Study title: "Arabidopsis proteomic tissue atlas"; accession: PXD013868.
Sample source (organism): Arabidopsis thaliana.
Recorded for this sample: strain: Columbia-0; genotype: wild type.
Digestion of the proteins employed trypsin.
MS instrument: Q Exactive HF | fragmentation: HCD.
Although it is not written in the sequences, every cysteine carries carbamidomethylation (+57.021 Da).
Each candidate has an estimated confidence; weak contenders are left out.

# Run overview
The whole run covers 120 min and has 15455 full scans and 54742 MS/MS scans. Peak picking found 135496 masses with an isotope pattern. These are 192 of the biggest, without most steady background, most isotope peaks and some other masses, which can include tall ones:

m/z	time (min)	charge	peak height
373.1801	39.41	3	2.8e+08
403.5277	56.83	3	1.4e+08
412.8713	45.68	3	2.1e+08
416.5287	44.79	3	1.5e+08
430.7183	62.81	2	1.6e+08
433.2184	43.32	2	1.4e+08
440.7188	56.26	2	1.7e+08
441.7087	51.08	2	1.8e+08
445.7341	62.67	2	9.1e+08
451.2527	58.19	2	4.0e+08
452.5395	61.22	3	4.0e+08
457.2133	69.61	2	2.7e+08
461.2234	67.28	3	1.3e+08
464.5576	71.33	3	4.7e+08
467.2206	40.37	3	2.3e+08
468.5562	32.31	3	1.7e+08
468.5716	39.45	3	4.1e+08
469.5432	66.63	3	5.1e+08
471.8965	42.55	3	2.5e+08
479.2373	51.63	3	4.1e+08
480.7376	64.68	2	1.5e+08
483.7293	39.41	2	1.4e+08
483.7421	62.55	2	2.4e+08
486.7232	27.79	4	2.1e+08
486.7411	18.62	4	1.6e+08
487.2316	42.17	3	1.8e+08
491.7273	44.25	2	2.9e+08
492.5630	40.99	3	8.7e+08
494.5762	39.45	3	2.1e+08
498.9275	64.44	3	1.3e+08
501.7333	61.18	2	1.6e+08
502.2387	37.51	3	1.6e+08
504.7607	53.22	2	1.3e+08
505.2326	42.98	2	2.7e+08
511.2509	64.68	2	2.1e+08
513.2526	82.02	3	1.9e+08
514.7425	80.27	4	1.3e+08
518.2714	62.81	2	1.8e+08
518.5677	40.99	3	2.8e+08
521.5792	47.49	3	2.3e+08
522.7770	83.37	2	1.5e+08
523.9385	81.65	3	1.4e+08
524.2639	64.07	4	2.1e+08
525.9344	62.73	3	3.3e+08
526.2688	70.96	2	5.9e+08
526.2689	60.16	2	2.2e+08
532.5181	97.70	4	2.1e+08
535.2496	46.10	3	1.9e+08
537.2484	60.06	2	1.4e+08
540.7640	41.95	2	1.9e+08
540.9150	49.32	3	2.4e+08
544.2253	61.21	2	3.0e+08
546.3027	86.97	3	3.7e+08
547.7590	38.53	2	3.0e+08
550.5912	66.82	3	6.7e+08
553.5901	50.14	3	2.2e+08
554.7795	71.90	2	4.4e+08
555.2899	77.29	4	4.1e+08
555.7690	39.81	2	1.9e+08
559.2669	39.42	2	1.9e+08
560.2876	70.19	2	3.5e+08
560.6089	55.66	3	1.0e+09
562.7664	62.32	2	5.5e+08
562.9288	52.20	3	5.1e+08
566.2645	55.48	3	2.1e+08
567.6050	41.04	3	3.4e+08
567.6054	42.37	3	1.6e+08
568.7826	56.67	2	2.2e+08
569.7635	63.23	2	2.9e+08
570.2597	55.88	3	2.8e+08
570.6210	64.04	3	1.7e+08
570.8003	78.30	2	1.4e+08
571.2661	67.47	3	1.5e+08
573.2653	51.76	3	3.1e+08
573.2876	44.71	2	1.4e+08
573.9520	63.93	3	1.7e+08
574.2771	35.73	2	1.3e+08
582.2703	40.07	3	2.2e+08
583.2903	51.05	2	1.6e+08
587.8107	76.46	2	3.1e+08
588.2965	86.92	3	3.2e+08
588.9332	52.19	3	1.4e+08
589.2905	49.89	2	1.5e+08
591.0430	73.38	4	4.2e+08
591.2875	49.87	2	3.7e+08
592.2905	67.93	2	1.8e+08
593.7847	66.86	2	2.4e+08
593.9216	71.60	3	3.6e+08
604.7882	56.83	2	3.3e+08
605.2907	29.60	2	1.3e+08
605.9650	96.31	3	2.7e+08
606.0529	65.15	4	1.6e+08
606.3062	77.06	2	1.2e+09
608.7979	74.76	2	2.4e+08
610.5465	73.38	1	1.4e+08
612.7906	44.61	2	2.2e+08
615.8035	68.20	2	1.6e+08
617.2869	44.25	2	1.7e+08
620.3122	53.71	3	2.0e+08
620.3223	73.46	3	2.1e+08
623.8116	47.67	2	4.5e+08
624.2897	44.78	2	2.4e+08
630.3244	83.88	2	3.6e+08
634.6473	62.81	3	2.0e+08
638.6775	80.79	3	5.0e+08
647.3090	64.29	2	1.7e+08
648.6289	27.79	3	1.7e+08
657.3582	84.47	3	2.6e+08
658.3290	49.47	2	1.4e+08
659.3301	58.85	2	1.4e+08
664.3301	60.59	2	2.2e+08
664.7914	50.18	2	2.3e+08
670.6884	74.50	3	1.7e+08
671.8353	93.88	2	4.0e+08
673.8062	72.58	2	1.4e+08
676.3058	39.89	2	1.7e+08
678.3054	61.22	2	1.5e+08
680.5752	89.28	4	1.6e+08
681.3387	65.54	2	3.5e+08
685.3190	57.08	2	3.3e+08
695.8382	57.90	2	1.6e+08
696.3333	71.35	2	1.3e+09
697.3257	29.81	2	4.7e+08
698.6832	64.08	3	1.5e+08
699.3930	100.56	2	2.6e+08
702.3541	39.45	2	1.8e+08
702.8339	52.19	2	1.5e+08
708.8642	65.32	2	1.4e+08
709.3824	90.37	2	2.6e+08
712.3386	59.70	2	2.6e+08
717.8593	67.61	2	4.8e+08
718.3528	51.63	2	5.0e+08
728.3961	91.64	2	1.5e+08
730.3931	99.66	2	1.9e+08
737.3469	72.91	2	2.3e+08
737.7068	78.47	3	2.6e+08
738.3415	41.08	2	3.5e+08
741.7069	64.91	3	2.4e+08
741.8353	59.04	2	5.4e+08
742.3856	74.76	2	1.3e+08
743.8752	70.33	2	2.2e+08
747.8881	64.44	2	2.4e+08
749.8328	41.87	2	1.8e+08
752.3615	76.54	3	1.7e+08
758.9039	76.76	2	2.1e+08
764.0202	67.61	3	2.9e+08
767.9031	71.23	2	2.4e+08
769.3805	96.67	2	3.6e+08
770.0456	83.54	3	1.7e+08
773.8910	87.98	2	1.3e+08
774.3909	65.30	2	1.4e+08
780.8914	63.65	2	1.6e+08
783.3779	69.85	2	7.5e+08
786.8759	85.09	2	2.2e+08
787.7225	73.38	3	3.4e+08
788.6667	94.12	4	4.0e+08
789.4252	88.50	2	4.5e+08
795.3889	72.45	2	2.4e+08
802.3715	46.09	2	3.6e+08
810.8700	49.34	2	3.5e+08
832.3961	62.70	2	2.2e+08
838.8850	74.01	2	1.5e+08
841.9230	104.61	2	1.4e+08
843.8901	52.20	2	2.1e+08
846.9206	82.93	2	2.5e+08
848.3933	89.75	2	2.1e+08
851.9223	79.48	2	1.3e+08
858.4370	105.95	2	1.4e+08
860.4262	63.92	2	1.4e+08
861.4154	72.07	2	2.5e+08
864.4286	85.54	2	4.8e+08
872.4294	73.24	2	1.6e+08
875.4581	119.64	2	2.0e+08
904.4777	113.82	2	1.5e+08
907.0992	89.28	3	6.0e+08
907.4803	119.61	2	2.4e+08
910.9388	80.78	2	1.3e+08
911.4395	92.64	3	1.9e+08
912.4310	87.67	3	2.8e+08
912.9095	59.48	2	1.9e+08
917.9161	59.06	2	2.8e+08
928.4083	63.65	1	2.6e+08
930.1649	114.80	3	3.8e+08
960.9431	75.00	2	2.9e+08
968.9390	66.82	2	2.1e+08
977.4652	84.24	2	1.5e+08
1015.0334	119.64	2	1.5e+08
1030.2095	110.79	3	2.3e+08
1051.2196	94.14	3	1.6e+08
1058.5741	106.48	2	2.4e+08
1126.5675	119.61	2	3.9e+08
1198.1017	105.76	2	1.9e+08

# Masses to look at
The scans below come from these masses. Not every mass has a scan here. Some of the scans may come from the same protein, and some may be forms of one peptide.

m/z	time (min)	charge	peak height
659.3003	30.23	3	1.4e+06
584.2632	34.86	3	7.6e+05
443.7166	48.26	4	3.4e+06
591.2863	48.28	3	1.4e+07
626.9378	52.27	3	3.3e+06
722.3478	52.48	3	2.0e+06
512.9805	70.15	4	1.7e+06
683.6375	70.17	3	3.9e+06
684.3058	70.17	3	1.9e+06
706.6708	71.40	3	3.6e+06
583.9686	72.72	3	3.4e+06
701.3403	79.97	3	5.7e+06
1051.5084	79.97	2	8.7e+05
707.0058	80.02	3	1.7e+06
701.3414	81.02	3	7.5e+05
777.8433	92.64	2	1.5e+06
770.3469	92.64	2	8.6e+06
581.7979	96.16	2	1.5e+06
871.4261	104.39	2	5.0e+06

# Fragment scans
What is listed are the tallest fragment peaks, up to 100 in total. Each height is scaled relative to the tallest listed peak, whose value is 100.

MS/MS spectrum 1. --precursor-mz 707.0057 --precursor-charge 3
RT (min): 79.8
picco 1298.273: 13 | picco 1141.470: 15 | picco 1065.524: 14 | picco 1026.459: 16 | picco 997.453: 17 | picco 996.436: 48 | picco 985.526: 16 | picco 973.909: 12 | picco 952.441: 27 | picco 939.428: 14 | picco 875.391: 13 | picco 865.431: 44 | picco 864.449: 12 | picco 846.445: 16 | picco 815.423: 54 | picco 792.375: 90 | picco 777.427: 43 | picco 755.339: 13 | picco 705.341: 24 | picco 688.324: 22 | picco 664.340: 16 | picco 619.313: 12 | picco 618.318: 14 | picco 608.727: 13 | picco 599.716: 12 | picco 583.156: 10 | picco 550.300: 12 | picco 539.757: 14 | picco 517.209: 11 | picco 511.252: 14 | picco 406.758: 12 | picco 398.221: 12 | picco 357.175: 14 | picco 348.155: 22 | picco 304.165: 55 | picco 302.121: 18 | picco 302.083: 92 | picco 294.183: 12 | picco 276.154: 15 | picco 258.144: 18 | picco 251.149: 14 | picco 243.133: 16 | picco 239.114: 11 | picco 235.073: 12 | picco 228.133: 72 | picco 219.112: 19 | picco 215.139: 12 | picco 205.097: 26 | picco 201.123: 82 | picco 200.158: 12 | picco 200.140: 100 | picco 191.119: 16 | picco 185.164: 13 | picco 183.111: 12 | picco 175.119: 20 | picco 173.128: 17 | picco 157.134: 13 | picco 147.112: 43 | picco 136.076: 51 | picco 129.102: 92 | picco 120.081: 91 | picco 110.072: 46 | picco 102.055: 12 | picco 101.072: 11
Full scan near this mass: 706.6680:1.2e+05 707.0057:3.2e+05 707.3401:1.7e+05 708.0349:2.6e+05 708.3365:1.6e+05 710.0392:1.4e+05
Match: NLEGHLLSLDSM[Oxidation]SSQDVEK with an M+1 precursor
Conf.: 99%
Source protein: hypothetical protein (AT9943_LOCUS11890, A0A7G2ESJ9)
Peak assignments: 101.072 is imm. Q, 102.055 is imm. E, 110.072 is imm. H, 129.102 is y1-H2O, 147.112 is y1, 200.140 is a2, 228.133 is b2, 258.144 is y2-H2O, 276.154 is y2, 357.175 is b3, 618.318 is y5, 664.340 is b6, 688.324 is y6-NH3, 705.341 is y6, 777.427 is b7, 792.375 is y7, 846.445 is b8-H2O, 864.449 is b8, 1141.470 is y10

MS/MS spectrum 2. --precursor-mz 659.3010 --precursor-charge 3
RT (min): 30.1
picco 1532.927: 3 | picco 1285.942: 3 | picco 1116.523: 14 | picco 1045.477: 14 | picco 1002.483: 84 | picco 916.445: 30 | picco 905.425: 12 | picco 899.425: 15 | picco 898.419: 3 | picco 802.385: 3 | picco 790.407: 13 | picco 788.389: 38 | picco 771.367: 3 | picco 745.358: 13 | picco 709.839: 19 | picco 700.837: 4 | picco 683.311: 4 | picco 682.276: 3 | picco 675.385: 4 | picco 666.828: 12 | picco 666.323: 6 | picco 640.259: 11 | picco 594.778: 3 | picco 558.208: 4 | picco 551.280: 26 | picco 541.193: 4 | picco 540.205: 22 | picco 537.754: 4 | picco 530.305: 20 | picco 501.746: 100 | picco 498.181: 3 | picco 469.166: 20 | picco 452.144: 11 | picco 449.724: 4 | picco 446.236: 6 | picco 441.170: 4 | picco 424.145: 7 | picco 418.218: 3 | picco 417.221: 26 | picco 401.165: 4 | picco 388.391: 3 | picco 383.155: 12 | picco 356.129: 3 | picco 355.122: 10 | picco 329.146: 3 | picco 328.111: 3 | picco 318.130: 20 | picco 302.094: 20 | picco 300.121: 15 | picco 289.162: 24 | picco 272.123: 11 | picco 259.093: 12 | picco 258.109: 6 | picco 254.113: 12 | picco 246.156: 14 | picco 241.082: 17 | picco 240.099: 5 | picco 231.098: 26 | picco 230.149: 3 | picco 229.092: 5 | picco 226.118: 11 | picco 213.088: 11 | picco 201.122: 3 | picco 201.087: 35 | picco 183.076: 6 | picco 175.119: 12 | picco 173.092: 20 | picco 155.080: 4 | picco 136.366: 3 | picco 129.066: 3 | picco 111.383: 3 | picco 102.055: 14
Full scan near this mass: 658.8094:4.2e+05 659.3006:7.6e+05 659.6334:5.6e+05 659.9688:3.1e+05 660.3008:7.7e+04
Match: EENNASTEVPDDTKAEAR
Conf.: 99%
Source protein: Uncharacterized protein T5N23_110 (T5N23_110, Q9M1S5)
Peak assignments: 102.055 is a1, 175.119 is y1, 213.088 is int PD, 229.092 is int NN, 230.149 is int TK, 231.098 is a2, 241.082 is b2-H2O, 246.156 is y2, 259.093 is b2, 300.121 is int STE-H2O, 318.130 is int STE, 328.111 is int PDD, 355.122 is b3-H2O, 446.236 is y4, 469.166 is b4-H2O, 501.746 is y9(2+), 540.205 is b5-H2O, 541.193 is b5-NH3, 551.280 is y10(2+), 558.208 is b5, 666.323 is y12(2+), 675.385 is y6, 700.837 is y13-H2O(2+), 709.839 is y13(2+), 745.358 is y14(2+), 790.407 is y7, 802.385 is y15(2+), 905.425 is y8, 1002.483 is y9
Probable second peptide in the scan: EAAEQEELQNR (2+), giving 201.087 is b2, 272.123 is b3, 289.162 is y2, 401.165 is b4, 417.221 is y3, 530.305 is y4, 788.389 is y6, 916.445 is y7, 1116.523 is y9

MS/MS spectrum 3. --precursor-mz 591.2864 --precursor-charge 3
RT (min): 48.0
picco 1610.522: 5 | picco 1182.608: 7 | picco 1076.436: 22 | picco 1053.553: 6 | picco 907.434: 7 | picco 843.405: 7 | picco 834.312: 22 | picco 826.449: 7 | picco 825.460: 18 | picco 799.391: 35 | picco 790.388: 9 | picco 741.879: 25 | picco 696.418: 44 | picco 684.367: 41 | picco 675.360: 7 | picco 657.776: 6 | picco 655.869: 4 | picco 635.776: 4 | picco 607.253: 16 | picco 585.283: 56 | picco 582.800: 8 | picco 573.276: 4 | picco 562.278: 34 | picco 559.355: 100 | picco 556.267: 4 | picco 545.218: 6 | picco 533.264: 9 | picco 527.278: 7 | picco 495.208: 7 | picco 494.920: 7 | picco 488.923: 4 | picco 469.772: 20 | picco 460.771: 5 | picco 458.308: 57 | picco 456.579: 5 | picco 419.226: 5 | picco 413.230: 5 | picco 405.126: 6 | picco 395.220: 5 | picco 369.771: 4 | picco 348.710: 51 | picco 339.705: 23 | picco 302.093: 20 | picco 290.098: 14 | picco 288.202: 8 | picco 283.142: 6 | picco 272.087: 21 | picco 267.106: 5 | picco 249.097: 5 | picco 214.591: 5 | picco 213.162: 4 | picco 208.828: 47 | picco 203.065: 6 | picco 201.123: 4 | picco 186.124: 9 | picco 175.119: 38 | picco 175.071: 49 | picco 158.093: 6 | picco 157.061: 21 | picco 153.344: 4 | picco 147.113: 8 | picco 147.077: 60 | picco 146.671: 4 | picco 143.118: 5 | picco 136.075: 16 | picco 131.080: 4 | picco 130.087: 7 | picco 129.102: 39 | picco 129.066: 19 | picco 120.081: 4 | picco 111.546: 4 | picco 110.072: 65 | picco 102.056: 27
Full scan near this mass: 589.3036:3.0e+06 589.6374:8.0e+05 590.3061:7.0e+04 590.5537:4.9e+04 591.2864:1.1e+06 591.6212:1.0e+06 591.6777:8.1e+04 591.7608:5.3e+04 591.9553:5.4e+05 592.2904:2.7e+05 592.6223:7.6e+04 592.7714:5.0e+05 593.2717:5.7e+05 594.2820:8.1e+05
Match: SSDDGKEDIEHTGILR
Conf.: 99%
Source protein: RNA-binding (RRM/RBD/RNP motifs) family protein (At3g20890, F4IWB2)
Peak assignments: 102.056 is imm. E, 110.072 is imm. H, 147.077 is a2, 157.061 is b2-H2O, 158.093 is y1-NH3, 175.071 is b2, 175.119 is y1, 186.124 is int GK, 203.065 is int SD, 249.097 is int EH-H2O, 267.106 is int EH, 272.087 is b3-H2O, 288.202 is y2, 290.098 is b3, 339.705 is y6-H2O(2+), 348.710 is y6(2+), 405.126 is b4, 413.230 is y7(2+), 458.308 is y4, 460.771 is y8-H2O(2+), 469.772 is y8(2+), 494.920 is y13(3+), 533.264 is y14(3+), 559.355 is y5, 562.278 is y15(3+), 582.800 is y10-H2O(2+), 585.283 is p-H2O(3+), 607.253 is b11(2+), 657.776 is b12(2+), 675.360 is y12-H2O(2+), 684.367 is y12(2+), 696.418 is y6, 741.879 is y13(2+), 790.388 is y14-H2O(2+), 799.391 is y14(2+), 825.460 is y7, 834.312 is b8, 1053.553 is y9, 1076.436 is b10, 1182.608 is y10

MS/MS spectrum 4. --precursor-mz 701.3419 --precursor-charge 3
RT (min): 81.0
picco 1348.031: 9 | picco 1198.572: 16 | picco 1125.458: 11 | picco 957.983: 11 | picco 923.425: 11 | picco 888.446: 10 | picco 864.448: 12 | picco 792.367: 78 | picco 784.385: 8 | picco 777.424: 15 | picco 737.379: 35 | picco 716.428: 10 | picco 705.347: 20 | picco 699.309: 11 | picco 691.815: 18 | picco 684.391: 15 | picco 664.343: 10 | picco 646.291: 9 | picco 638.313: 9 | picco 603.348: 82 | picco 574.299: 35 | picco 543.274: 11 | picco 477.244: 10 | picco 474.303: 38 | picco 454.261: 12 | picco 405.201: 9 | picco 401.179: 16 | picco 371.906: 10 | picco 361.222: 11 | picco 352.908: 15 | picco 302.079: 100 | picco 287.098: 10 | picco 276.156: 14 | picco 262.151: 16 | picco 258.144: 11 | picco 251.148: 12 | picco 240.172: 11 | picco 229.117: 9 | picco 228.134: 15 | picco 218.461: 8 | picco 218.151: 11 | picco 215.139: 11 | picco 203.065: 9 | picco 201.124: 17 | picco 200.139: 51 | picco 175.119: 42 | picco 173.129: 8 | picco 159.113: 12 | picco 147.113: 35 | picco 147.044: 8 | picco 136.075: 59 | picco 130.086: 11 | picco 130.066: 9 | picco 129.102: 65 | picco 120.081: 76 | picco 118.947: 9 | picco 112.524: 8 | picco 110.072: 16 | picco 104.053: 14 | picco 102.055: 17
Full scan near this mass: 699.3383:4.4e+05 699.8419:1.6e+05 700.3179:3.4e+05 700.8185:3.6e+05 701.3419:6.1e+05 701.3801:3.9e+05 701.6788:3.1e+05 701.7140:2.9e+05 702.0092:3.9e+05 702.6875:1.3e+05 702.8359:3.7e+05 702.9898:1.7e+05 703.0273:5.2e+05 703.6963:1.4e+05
Match: NLEGHLLSLDSMSSQDVEK
Conf.: 99%
Source protein: hypothetical protein (AT9943_LOCUS11890, A0A7G2ESJ9)
Peak assignments: 102.055 is imm. E, 104.053 is imm. M, 110.072 is imm. H, 129.102 is y1-H2O, 130.066 is y2-NH3(2+), 130.086 is y1-NH3, 147.113 is y1, 200.139 is a2, 228.134 is b2, 258.144 is y2-H2O, 276.156 is y2, 664.343 is b6, 705.347 is y6, 777.424 is b7, 792.367 is y7, 864.448 is b8, 923.425 is y8, 1125.458 is y10

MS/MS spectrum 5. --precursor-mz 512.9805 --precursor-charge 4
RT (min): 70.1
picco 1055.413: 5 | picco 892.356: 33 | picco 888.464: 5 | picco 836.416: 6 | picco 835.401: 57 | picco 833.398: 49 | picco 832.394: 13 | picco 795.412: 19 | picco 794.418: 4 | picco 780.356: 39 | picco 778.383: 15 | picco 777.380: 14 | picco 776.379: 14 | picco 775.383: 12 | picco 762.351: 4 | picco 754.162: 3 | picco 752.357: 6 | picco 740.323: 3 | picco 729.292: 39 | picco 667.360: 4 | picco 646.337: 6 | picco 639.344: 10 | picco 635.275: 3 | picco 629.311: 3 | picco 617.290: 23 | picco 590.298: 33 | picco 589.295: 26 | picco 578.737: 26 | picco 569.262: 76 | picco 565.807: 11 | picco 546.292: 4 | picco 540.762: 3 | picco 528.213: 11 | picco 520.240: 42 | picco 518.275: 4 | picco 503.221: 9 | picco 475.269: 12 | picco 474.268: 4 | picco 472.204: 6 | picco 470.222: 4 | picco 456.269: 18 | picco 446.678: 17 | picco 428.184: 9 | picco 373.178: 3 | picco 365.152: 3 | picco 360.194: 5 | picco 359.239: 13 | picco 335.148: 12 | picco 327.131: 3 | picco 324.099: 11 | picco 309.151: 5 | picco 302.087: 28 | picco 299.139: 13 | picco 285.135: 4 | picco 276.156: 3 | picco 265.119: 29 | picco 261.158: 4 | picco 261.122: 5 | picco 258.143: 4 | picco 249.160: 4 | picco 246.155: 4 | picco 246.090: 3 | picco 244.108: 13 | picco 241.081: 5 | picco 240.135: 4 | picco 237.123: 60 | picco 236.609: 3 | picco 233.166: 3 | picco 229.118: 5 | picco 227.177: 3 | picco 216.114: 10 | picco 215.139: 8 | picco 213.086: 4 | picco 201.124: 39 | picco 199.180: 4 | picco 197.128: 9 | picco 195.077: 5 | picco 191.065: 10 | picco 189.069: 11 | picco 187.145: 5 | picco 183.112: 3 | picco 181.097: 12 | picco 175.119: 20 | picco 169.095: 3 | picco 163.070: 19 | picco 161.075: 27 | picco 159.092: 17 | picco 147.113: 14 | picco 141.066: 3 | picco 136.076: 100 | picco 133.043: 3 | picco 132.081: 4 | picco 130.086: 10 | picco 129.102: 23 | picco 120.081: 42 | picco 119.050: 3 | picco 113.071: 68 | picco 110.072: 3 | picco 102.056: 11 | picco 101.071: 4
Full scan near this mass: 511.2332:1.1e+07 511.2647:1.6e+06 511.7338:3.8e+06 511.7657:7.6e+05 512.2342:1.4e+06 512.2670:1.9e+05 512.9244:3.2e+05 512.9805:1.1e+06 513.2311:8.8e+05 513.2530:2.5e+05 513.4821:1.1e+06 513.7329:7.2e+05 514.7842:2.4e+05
Match: KEDFPYITYYCPHCR
Conf.: 99%
Source protein: Uncharacterized protein At2g24330 (At2g24330, Q9ZQ34)
Peak assignments: 102.056 is imm. E, 110.072 is imm. H, 120.081 is imm. F, 133.043 is imm. C(cam), 136.076 is imm. Y, 175.119 is y1, 236.609 is y3(2+), 240.135 is b2-H2O, 258.143 is b2, 285.135 is y4(2+), 309.151 is b5(2+), 335.148 is y2, 365.152 is y5(2+), 373.178 is b3, 428.184 is int TYY, 446.678 is y6(2+), 472.204 is y3, 503.221 is b4-NH3, 520.240 is b4, 528.213 is y7(2+), 569.262 is y4, 578.737 is y8(2+), 589.295 is a5, 617.290 is b5, 635.275 is y9(2+), 729.292 is y5, 752.357 is a6, 762.351 is b6-H2O, 780.356 is b6, 892.356 is y6, 1055.413 is y7

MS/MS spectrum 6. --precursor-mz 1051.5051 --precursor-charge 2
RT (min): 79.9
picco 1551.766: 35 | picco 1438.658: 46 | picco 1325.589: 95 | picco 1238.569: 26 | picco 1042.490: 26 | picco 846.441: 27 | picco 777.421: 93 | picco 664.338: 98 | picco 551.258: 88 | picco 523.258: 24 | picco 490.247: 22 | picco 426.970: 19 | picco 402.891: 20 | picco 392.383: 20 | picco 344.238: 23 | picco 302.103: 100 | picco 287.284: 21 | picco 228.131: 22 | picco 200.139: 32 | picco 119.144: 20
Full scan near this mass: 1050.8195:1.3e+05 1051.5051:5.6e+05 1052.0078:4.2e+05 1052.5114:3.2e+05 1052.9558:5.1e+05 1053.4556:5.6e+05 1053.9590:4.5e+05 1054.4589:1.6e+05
Same neutral mass as scan 4, in a different charge state. Recurring here: scan 4's b2, b6 and b7.
Match: NLEGHLLSLDSMSSQDVEK
Conf.: 90%
Source protein: hypothetical protein (AT9943_LOCUS11890, A0A7G2ESJ9)
Peak assignments: 200.139 is a2, 228.131 is b2, 490.247 is y4, 523.258 is a5, 551.258 is b5, 664.338 is b6, 777.421 is b7, 846.441 is b8-H2O, 1042.490 is p-H2O(2+), 1238.569 is y11, 1325.589 is y12, 1438.658 is y13, 1551.766 is y14

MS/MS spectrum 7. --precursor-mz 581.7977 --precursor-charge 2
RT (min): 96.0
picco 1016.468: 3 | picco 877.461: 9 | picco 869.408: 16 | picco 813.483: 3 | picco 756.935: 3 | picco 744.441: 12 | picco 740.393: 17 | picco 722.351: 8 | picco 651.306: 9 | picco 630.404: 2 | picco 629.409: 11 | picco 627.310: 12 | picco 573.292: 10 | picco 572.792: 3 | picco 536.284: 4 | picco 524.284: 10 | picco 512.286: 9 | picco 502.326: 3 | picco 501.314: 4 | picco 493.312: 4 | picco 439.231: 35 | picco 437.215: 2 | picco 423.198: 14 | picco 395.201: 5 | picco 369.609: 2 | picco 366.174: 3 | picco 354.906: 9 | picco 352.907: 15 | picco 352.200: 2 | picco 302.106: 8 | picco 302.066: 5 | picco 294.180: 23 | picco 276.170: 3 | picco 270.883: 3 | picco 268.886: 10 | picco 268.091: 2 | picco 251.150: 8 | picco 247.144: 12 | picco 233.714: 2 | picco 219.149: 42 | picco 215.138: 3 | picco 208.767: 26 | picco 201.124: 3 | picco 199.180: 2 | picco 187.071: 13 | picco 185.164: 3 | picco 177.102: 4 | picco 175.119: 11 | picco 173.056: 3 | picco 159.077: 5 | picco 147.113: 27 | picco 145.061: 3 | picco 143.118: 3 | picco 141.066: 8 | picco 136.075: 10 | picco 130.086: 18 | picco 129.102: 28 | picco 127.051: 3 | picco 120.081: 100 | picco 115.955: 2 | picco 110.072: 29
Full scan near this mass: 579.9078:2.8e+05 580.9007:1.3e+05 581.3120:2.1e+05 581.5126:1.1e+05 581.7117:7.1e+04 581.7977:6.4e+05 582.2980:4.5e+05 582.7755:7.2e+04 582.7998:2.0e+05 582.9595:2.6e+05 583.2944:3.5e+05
Match: N[Deamidated]GLHLDAFFK
Conf.: 99%
Source protein: Phosphoinositide phospholipase C 2 (PLC2, Q39033) (or a close relative)
Peak assignments: 110.072 is imm. H, 120.081 is imm. F, 129.102 is y1-H2O, 130.086 is y1-NH3, 145.061 is a2, 147.113 is y1, 159.077 is int DA-CO, 173.056 is b2, 187.071 is int DA, 251.150 is int LH, 276.170 is y2-H2O, 294.180 is y2, 366.174 is int HLD, 395.201 is a4, 423.198 is b4, 437.215 is int HLDA, 439.231 is y7(2+), 512.286 is y4, 524.284 is y9(2+), 536.284 is b5, 572.792 is p-H2O(2+), 573.292 is p-NH3(2+), 627.310 is y5, 651.306 is b6, 722.351 is b7, 740.393 is y6, 869.408 is b8, 877.461 is y7, 1016.468 is b9

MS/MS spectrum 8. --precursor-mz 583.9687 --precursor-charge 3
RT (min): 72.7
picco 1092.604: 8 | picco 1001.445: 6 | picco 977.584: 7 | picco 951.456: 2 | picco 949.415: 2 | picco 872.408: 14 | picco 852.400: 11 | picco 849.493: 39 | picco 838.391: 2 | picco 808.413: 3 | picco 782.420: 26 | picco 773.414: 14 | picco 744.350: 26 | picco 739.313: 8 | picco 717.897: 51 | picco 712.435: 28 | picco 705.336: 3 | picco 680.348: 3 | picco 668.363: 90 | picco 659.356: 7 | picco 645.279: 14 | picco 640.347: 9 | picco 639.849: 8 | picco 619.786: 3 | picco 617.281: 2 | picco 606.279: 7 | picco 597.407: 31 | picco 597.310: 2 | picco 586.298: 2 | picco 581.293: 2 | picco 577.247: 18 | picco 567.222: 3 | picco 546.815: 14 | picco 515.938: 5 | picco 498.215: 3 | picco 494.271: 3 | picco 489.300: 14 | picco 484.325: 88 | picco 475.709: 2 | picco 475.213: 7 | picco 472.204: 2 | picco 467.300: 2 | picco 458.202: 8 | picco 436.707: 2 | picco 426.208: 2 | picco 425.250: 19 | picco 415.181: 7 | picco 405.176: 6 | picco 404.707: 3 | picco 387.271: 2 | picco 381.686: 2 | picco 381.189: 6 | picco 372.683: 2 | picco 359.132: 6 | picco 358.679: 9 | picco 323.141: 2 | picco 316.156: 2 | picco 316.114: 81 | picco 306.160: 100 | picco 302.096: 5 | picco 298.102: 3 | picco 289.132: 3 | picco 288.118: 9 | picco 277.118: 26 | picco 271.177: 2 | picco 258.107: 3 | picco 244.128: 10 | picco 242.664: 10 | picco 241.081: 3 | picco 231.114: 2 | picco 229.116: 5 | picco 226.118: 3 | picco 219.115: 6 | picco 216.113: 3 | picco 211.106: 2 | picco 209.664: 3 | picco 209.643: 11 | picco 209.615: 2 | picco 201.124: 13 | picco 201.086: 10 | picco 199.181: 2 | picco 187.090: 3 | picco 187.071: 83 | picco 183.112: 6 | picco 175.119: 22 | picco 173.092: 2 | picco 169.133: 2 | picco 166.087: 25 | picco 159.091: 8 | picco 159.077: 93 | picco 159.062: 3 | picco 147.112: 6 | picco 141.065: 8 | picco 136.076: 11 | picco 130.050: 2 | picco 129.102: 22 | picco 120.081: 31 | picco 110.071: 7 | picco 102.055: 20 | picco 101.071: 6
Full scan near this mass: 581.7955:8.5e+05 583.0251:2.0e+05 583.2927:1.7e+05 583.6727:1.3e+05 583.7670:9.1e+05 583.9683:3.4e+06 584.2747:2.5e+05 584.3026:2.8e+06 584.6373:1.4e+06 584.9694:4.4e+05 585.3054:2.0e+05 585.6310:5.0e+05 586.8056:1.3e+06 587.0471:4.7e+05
Match: DAEVGWDKHDIPVLR
Conf.: 99%
Source protein: Vacuolar membrane protease (At5g20655, Q0WVZ7)
Peak assignments: 102.055 is imm. E, 110.071 is imm. H, 159.077 is a2, 159.091 is imm. W, 173.092 is int AE-CO, 175.119 is y1, 187.071 is b2, 201.086 is int AE, 201.124 is int EV-CO, 211.106 is int EV-H2O, 229.116 is int EV, 242.664 is y4(2+), 244.128 is int DK, 271.177 is y2-NH3, 288.118 is a3, 298.102 is b3-H2O, 316.114 is b3, 359.132 is int GWD, 381.189 is int DKH, 387.271 is y3, 415.181 is b4, 425.250 is y7(2+), 458.202 is int VGWD, 467.300 is y4-NH3, 472.204 is b5, 484.325 is y4, 489.300 is y8(2+), 494.271 is int KHDI, 546.815 is y9(2+), 577.247 is b10(2+), 597.407 is y5, 639.849 is y10(2+), 640.347 is y10(2+) iso1, 659.356 is y11-H2O(2+), 668.363 is y11(2+), 712.435 is y6, 717.897 is y12(2+), 773.414 is y13-H2O(2+), 782.420 is y13(2+), 849.493 is y7, 977.584 is y8, 1092.604 is y9

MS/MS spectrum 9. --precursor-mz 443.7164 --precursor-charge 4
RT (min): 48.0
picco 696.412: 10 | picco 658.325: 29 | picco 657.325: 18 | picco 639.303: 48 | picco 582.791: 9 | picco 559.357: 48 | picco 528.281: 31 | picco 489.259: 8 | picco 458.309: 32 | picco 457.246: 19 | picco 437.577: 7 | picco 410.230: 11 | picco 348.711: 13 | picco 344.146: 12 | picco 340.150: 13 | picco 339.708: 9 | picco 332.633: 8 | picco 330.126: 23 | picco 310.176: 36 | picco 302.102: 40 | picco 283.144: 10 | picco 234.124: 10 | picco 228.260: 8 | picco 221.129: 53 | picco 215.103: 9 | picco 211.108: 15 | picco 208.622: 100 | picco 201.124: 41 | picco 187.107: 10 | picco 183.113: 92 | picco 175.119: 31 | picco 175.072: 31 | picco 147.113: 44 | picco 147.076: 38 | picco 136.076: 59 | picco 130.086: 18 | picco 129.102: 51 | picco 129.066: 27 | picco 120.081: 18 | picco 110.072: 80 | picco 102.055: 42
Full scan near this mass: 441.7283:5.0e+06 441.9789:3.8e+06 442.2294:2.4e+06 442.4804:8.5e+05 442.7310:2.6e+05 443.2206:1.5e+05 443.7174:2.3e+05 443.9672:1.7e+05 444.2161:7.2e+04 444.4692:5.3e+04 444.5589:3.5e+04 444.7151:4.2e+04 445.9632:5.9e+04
Same neutral mass as scan 3, at another charge and at about the same time. Shared peaks include that scan's b2, y1, y4, y5, y6 and y6(2+).
Match: SSDDGKEDIEHTGILR
Conf.: 90%
Source protein: RNA-binding (RRM/RBD/RNP motifs) family protein (At3g20890, F4IWB2)
Peak assignments: 102.055 is imm. E, 110.072 is imm. H, 147.076 is a2, 175.072 is b2, 175.119 is y1, 339.708 is y6-H2O(2+), 348.711 is y6(2+), 437.577 is y11(3+), 458.309 is y4, 559.357 is y5, 696.412 is y6

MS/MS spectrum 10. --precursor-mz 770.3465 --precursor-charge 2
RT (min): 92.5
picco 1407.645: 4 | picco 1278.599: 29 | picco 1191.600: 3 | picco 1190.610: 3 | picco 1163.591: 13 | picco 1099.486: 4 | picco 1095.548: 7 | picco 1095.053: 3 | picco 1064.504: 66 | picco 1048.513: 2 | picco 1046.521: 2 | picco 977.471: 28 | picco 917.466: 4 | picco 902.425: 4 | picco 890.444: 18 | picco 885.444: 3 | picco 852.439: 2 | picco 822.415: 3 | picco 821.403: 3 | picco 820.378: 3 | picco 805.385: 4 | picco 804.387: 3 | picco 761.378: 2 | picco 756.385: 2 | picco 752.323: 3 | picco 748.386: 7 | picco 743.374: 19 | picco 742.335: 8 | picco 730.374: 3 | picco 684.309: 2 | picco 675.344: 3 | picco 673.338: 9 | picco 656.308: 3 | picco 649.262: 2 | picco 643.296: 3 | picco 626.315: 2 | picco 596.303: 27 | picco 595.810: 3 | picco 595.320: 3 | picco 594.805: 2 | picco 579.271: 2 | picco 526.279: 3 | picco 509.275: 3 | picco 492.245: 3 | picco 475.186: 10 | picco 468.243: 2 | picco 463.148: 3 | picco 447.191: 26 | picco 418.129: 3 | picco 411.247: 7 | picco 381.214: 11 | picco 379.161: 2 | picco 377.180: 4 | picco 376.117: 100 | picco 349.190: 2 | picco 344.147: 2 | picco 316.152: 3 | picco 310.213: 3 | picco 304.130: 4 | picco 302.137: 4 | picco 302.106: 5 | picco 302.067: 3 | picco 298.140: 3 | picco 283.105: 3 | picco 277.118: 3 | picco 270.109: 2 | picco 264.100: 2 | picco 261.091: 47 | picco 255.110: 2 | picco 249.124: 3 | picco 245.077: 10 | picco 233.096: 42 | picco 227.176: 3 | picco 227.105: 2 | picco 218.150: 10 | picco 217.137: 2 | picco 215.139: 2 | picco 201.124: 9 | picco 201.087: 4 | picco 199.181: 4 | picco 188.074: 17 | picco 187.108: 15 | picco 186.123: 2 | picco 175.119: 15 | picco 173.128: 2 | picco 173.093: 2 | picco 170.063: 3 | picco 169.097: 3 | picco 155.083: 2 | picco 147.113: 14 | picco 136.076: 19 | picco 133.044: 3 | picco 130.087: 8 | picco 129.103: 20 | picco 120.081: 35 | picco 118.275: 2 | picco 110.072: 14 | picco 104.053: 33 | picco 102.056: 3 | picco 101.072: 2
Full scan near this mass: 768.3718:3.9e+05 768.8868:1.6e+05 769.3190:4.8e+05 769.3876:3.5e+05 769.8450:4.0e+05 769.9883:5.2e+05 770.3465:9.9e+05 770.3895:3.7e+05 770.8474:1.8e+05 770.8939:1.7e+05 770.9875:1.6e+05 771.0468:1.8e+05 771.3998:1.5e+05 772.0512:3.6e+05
Match: MEDVSSFFSQYAK with an M+1 precursor
Conf.: 99%
Source protein: La protein 2 (LA2, Q0V7U7)
Peak assignments: 101.072 is imm. Q, 102.056 is imm. E, 104.053 is imm. M, 120.081 is imm. F, 129.103 is y1-H2O, 130.087 is y1-NH3, 136.076 is imm. Y, 147.113 is y1, 169.097 is int VS-H2O, 187.108 is int VS, 201.124 is y2-NH3, 218.150 is y2, 233.096 is a2, 245.077 is int ED, 261.091 is b2, 302.137 is int DVS, 344.147 is int EDV, 376.117 is b3, 379.161 is int SQY, 381.214 is y3, 447.191 is a4, 475.186 is b4, 492.245 is y4-NH3, 509.275 is y4, 579.271 is y5-NH3, 596.303 is y5, 743.374 is y6, 890.444 is y7, 977.471 is y8, 1064.504 is y9, 1278.599 is y11, 1407.645 is y12

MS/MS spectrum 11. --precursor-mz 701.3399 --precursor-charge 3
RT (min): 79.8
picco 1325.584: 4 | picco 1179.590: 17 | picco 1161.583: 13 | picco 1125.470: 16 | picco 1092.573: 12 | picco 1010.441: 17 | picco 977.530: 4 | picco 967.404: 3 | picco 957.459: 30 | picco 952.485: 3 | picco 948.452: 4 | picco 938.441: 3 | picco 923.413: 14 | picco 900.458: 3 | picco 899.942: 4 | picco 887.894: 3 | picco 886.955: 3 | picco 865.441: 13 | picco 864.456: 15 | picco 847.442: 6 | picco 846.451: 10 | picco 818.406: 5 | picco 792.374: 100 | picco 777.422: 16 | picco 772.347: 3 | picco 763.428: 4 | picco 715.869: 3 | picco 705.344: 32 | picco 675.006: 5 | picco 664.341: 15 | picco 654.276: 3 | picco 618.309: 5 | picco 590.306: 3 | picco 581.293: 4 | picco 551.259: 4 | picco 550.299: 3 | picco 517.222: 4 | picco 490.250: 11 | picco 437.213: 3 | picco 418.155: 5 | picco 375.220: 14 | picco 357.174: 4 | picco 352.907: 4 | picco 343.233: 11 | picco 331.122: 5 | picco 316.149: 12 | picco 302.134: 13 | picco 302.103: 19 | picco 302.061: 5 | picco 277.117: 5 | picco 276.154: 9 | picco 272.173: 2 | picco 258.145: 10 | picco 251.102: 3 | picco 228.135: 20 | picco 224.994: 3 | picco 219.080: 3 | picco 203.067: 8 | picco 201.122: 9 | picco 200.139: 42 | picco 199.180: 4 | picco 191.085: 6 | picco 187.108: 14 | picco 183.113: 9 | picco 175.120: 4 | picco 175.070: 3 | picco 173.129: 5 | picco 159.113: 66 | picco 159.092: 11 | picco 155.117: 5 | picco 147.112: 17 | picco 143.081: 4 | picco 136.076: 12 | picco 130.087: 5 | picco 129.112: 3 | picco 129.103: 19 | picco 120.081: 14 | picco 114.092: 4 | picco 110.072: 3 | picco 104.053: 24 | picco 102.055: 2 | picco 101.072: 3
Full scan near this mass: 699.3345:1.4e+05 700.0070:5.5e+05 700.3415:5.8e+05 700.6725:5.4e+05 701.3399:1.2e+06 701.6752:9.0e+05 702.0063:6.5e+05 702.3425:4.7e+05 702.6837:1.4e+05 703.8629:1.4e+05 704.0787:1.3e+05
Same neutral mass as scan 6, in a different charge state and at about the same time. The peaks in common include that scan's b2, b5, b6, b7, y4 and y12.
Match: NLEGHLLSLDSMSSQDVEK
Conf.: 99%
Source protein: hypothetical protein (AT9943_LOCUS11890, A0A7G2ESJ9)
Peak assignments: 101.072 is imm. Q, 102.055 is imm. E, 104.053 is imm. M, 110.072 is imm. H, 129.103 is y1-H2O, 130.087 is y1-NH3, 147.112 is y1, 173.129 is int LS-CO, 175.070 is int SS, 183.113 is int LS-H2O, 191.085 is int SM-CO, 200.139 is a2, 201.122 is int LS, 203.067 is int DS, 219.080 is int SM, 228.135 is b2, 258.145 is y2-H2O, 276.154 is y2, 316.149 is int SLD, 331.122 is int SQD, 357.174 is b3, 375.220 is y3, 418.155 is int SSQD, 437.213 is int LEGH, 490.250 is y4, 551.259 is b5, 581.293 is b11-H2O(2+), 590.306 is b11(2+), 618.309 is y5, 664.341 is b6, 705.344 is y6, 777.422 is b7, 792.374 is y7, 846.451 is b8-H2O, 847.442 is b8-NH3, 864.456 is b8, 923.413 is y8, 977.530 is b9, 1010.441 is y9, 1092.573 is b10, 1125.470 is y10, 1161.583 is b11-H2O, 1179.590 is b11, 1325.584 is y12

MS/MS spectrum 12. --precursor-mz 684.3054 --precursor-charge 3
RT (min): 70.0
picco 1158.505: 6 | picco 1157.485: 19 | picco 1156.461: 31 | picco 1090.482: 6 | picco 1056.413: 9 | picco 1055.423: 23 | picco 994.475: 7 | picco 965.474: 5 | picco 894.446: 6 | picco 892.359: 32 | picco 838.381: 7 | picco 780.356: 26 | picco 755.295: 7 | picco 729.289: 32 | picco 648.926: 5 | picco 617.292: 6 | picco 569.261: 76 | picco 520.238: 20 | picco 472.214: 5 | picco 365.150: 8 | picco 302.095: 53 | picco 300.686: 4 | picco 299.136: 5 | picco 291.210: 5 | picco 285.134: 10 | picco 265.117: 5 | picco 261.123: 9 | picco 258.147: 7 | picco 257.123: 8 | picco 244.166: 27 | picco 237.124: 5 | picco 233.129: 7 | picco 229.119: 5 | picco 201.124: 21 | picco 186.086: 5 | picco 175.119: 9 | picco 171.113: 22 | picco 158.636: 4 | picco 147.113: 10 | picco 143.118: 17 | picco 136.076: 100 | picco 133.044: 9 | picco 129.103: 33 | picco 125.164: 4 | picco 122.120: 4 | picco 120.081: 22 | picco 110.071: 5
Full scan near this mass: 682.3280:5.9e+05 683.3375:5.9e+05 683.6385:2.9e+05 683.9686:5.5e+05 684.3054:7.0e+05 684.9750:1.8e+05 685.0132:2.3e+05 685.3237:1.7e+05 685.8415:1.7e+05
Match: KEDFPYITYYCPHCR with an M+2 precursor
Conf.: 99%
Source protein: Uncharacterized protein At2g24330 (At2g24330, Q9ZQ34)
Peak assignments: 110.071 is imm. H, 120.081 is imm. F, 133.044 is imm. C(cam), 136.076 is imm. Y, 175.119 is y1, 233.129 is int PY-CO, 237.124 is int TY-CO, 258.147 is b2, 261.123 is int PY, 265.117 is int TY, 285.134 is y4(2+), 365.150 is y5(2+), 472.214 is y3, 520.238 is b4, 569.261 is y4, 617.292 is b5, 729.289 is y5, 780.356 is b6, 892.359 is y6, 994.475 is b8, 1055.423 is y7, 1156.461 is y8

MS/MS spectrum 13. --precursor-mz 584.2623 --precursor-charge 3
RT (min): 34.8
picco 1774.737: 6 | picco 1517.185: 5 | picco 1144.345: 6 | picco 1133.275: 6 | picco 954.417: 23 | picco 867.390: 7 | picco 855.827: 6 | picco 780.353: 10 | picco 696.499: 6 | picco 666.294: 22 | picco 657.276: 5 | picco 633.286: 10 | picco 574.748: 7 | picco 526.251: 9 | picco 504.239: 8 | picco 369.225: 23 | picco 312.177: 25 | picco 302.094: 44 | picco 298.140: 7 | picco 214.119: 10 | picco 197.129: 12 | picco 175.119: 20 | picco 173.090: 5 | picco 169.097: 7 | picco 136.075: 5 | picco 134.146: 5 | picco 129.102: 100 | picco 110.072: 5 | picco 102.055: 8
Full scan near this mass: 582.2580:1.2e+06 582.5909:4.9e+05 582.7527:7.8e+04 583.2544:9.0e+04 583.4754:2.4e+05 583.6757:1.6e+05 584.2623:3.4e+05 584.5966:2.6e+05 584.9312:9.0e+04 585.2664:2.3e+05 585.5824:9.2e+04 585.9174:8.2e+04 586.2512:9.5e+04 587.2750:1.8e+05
Match: no peptide assigned

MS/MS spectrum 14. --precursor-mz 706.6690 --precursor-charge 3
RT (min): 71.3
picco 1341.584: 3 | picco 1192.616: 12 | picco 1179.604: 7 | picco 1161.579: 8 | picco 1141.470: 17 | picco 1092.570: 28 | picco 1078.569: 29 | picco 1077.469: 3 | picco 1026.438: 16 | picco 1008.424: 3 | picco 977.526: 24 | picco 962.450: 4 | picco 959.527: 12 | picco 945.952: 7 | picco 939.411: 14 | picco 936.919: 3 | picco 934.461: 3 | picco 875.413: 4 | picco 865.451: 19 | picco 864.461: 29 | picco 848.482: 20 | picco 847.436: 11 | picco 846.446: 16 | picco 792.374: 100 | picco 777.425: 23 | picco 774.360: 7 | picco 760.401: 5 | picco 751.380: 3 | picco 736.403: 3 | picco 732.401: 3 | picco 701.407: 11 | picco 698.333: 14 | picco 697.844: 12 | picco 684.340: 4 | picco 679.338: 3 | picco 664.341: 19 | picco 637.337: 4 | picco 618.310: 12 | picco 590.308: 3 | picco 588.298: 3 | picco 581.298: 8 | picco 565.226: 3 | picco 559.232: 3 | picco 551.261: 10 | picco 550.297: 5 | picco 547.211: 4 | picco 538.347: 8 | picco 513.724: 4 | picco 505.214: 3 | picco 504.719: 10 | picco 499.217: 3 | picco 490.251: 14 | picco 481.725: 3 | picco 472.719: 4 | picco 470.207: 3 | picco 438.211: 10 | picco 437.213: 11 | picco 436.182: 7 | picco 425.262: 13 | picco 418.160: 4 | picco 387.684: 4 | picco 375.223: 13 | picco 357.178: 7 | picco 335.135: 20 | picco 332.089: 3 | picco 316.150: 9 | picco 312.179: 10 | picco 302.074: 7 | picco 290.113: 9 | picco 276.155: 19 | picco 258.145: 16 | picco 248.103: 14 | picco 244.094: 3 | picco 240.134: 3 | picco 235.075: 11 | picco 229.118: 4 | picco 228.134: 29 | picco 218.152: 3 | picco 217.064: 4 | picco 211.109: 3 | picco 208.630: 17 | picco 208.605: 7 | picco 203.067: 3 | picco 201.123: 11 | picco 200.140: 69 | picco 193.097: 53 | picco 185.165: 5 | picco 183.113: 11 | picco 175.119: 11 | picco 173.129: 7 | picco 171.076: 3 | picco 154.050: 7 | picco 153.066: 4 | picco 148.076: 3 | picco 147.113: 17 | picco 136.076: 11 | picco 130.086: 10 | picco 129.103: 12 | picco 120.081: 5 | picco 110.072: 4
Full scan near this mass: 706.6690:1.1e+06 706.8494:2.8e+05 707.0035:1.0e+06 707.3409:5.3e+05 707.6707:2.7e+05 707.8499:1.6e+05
Relative to scan 4, this peptide measures about 15.98 Da heavier. Recurring here: scan 4's b2, b6, b7, b8, y1, y2 and y7. Shifted by that mass: that scan's y8 to 939.411.
Match: NLEGHLLSLDSM[Oxidation]SSQDVEK
Conf.: 99%
Source protein: hypothetical protein (AT9943_LOCUS11890, A0A7G2ESJ9)
Peak assignments: 110.072 is imm. H, 129.103 is y1-H2O, 130.086 is y1-NH3, 147.113 is y1, 173.129 is int LS-CO, 183.113 is int LS-H2O, 200.140 is a2, 201.123 is int LS, 203.067 is int DS, 211.109 is b2-NH3, 217.064 is int SM[Oxidation]-H2O, 228.134 is b2, 229.118 is int LD, 235.075 is int SM[Oxidation], 244.094 is int QD, 258.145 is y2-H2O, 276.155 is y2, 316.150 is int SLD, 357.178 is b3, 375.223 is y3, 387.684 is y7-H2O(2+), 418.160 is int SSQD, 437.213 is int LEGH, 438.211 is y8-CH4SO(2+), 470.207 is y8(2+), 481.725 is y9-CH4SO(2+), 490.251 is y4, 504.719 is y9-H2O(2+), 505.214 is y9-NH3(2+), 513.724 is y9(2+), 551.261 is b5, 581.298 is b11-H2O(2+), 590.308 is b11(2+), 618.310 is y5, 664.341 is b6, 698.333 is b13-H2O(2+), 760.401 is b7-NH3, 774.360 is y7-H2O, 777.425 is b7, 792.374 is y7, 846.446 is b8-H2O, 847.436 is b8-NH3, 864.461 is b8, 875.413 is y8-CH4SO, 939.411 is y8, 945.952 is y17(2+), 959.527 is b9-H2O, 1008.424 is y9-H2O, 1026.438 is y9, 1077.469 is y10-CH4SO, 1092.570 is b10, 1141.470 is y10, 1161.579 is b11-H2O, 1179.604 is b11, 1341.584 is y12

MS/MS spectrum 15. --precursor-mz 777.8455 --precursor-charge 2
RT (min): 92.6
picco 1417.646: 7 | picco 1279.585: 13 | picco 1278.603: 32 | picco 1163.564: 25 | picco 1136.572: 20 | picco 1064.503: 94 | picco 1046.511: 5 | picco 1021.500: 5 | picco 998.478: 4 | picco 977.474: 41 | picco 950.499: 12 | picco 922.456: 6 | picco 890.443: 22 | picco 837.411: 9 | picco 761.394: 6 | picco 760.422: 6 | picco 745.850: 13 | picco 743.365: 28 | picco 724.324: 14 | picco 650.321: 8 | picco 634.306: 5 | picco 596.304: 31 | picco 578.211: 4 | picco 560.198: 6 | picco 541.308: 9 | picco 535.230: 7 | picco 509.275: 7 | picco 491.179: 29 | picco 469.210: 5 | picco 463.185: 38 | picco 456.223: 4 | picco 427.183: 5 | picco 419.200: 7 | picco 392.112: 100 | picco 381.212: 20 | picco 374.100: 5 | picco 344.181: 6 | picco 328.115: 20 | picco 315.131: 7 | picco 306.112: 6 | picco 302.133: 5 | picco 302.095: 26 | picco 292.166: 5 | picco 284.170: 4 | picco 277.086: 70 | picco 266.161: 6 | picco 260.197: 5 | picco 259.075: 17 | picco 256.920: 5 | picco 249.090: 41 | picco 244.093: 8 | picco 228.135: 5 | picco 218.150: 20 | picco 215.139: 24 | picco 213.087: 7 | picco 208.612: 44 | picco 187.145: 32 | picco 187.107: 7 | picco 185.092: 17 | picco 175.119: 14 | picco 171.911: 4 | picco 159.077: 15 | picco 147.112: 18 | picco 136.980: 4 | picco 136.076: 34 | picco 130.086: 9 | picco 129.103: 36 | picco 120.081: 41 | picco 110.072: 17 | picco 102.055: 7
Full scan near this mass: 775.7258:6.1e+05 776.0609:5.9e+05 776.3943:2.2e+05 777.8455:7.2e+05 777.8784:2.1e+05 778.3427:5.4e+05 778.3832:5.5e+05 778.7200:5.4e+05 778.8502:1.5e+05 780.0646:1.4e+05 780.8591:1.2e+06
Match: M[Oxidation]EDVSSFFSQYAK
Conf.: 99%
Source protein: La protein 2 (LA2, Q0V7U7)
Peak assignments: 102.055 is imm. E, 120.081 is imm. F, 129.103 is y1-H2O, 130.086 is y1-NH3, 136.076 is imm. Y, 147.112 is y1, 187.107 is int VS, 213.087 is b2-CH4SO, 218.150 is y2, 249.090 is a2, 259.075 is b2-H2O, 277.086 is b2, 302.133 is int DVS, 328.115 is b3-CH4SO, 374.100 is b3-H2O, 381.212 is y3, 392.112 is b3, 427.183 is b4-CH4SO, 463.185 is a4, 469.210 is int SSFF, 491.179 is b4, 509.275 is y4, 560.198 is b5-H2O, 578.211 is b5, 596.304 is y5, 743.365 is y6, 890.443 is y7, 977.474 is y8, 1046.511 is y9-H2O, 1064.503 is y9, 1163.564 is y10, 1278.603 is y11

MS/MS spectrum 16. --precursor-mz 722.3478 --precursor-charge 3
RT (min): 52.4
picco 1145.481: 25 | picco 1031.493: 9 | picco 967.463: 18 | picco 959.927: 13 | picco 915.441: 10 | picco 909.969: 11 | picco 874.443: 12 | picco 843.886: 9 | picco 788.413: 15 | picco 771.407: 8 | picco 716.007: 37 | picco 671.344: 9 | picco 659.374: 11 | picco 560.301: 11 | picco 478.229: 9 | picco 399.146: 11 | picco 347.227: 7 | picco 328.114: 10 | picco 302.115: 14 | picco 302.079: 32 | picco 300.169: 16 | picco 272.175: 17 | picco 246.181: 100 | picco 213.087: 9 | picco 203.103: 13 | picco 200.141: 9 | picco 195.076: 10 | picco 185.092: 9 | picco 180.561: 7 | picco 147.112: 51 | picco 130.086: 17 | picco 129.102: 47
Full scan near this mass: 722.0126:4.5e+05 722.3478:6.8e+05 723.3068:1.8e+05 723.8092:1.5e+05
Match: ETDASSDKDALDKEVQADVK with an M+1 precursor
Conf.: 90%
Source protein: Vacuolar membrane protease (At5g20655, Q0WVZ7)
Peak assignments: 129.102 is y1-H2O, 130.086 is y1-NH3, 147.112 is y1, 203.103 is a2, 213.087 is b2-H2O, 246.181 is y2, 328.114 is b3-H2O, 399.146 is b4-H2O, 560.301 is y5, 659.374 is y6, 716.007 is p-H2O(3+), 788.413 is y7, 874.443 is y16(2+), 909.969 is y17(2+), 959.927 is b18(2+), 967.463 is y18(2+)

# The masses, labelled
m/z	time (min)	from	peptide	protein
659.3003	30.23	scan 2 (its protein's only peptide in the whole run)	EENNASTEVPDDTKAEAR	Uncharacterized protein T5N23_110 (Q9M1S5) (rests on one peptide)
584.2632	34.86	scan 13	unknown	-
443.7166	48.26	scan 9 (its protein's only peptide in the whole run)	SSDDGKEDIEHTGILR	RNA-binding (RRM/RBD/RNP motifs) family protein (F4IWB2) (rests on one peptide)
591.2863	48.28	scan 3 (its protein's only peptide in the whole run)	SSDDGKEDIEHTGILR	RNA-binding (RRM/RBD/RNP motifs) family protein (F4IWB2) (rests on one peptide)
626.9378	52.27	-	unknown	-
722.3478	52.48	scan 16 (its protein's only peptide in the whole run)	ETDASSDKDALDKEVQADVK with an M+1 precursor	Vacuolar membrane protease (Q0WVZ7) (rests on one peptide)
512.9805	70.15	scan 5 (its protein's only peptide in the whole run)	KEDFPYITYYCPHCR	At2g24330 (rests on one peptide)
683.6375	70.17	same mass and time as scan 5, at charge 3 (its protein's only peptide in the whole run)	KEDFPYITYYCPHCR	At2g24330 (rests on one peptide)
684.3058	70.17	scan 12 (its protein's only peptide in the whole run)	KEDFPYITYYCPHCR with an M+2 precursor	At2g24330 (rests on one peptide)
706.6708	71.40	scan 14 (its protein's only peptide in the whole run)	NLEGHLLSLDSM[Oxidation]SSQDVEK	hypothetical protein (A0A7G2ESJ9) (rests on one peptide)
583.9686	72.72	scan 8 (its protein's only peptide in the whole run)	DAEVGWDKHDIPVLR	Vacuolar membrane protease (Q0WVZ7) (rests on one peptide)
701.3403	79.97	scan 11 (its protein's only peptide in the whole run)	NLEGHLLSLDSMSSQDVEK	hypothetical protein (A0A7G2ESJ9) (rests on one peptide)
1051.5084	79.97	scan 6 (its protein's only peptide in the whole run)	NLEGHLLSLDSMSSQDVEK	hypothetical protein (A0A7G2ESJ9) (rests on one peptide)
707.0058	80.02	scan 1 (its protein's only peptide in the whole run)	NLEGHLLSLDSM[Oxidation]SSQDVEK with an M+1 precursor	hypothetical protein (A0A7G2ESJ9) (rests on one peptide)
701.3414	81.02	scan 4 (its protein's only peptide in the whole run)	NLEGHLLSLDSMSSQDVEK	hypothetical protein (A0A7G2ESJ9) (rests on one peptide)
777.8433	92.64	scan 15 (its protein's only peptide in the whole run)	M[Oxidation]EDVSSFFSQYAK	LA2 (rests on one peptide)
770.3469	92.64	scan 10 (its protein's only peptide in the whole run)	MEDVSSFFSQYAK with an M+1 precursor	LA2 (rests on one peptide)
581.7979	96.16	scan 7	N[Deamidated]GLHLDAFFK	PLC2 (or a close relative)
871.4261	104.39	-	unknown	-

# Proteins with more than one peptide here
- Scans 8 and 16: 2 peptides of Vacuolar membrane protease (At5g20655, Q0WVZ7). These scans cover residues 20-39 and 751-765 of its 910 residues.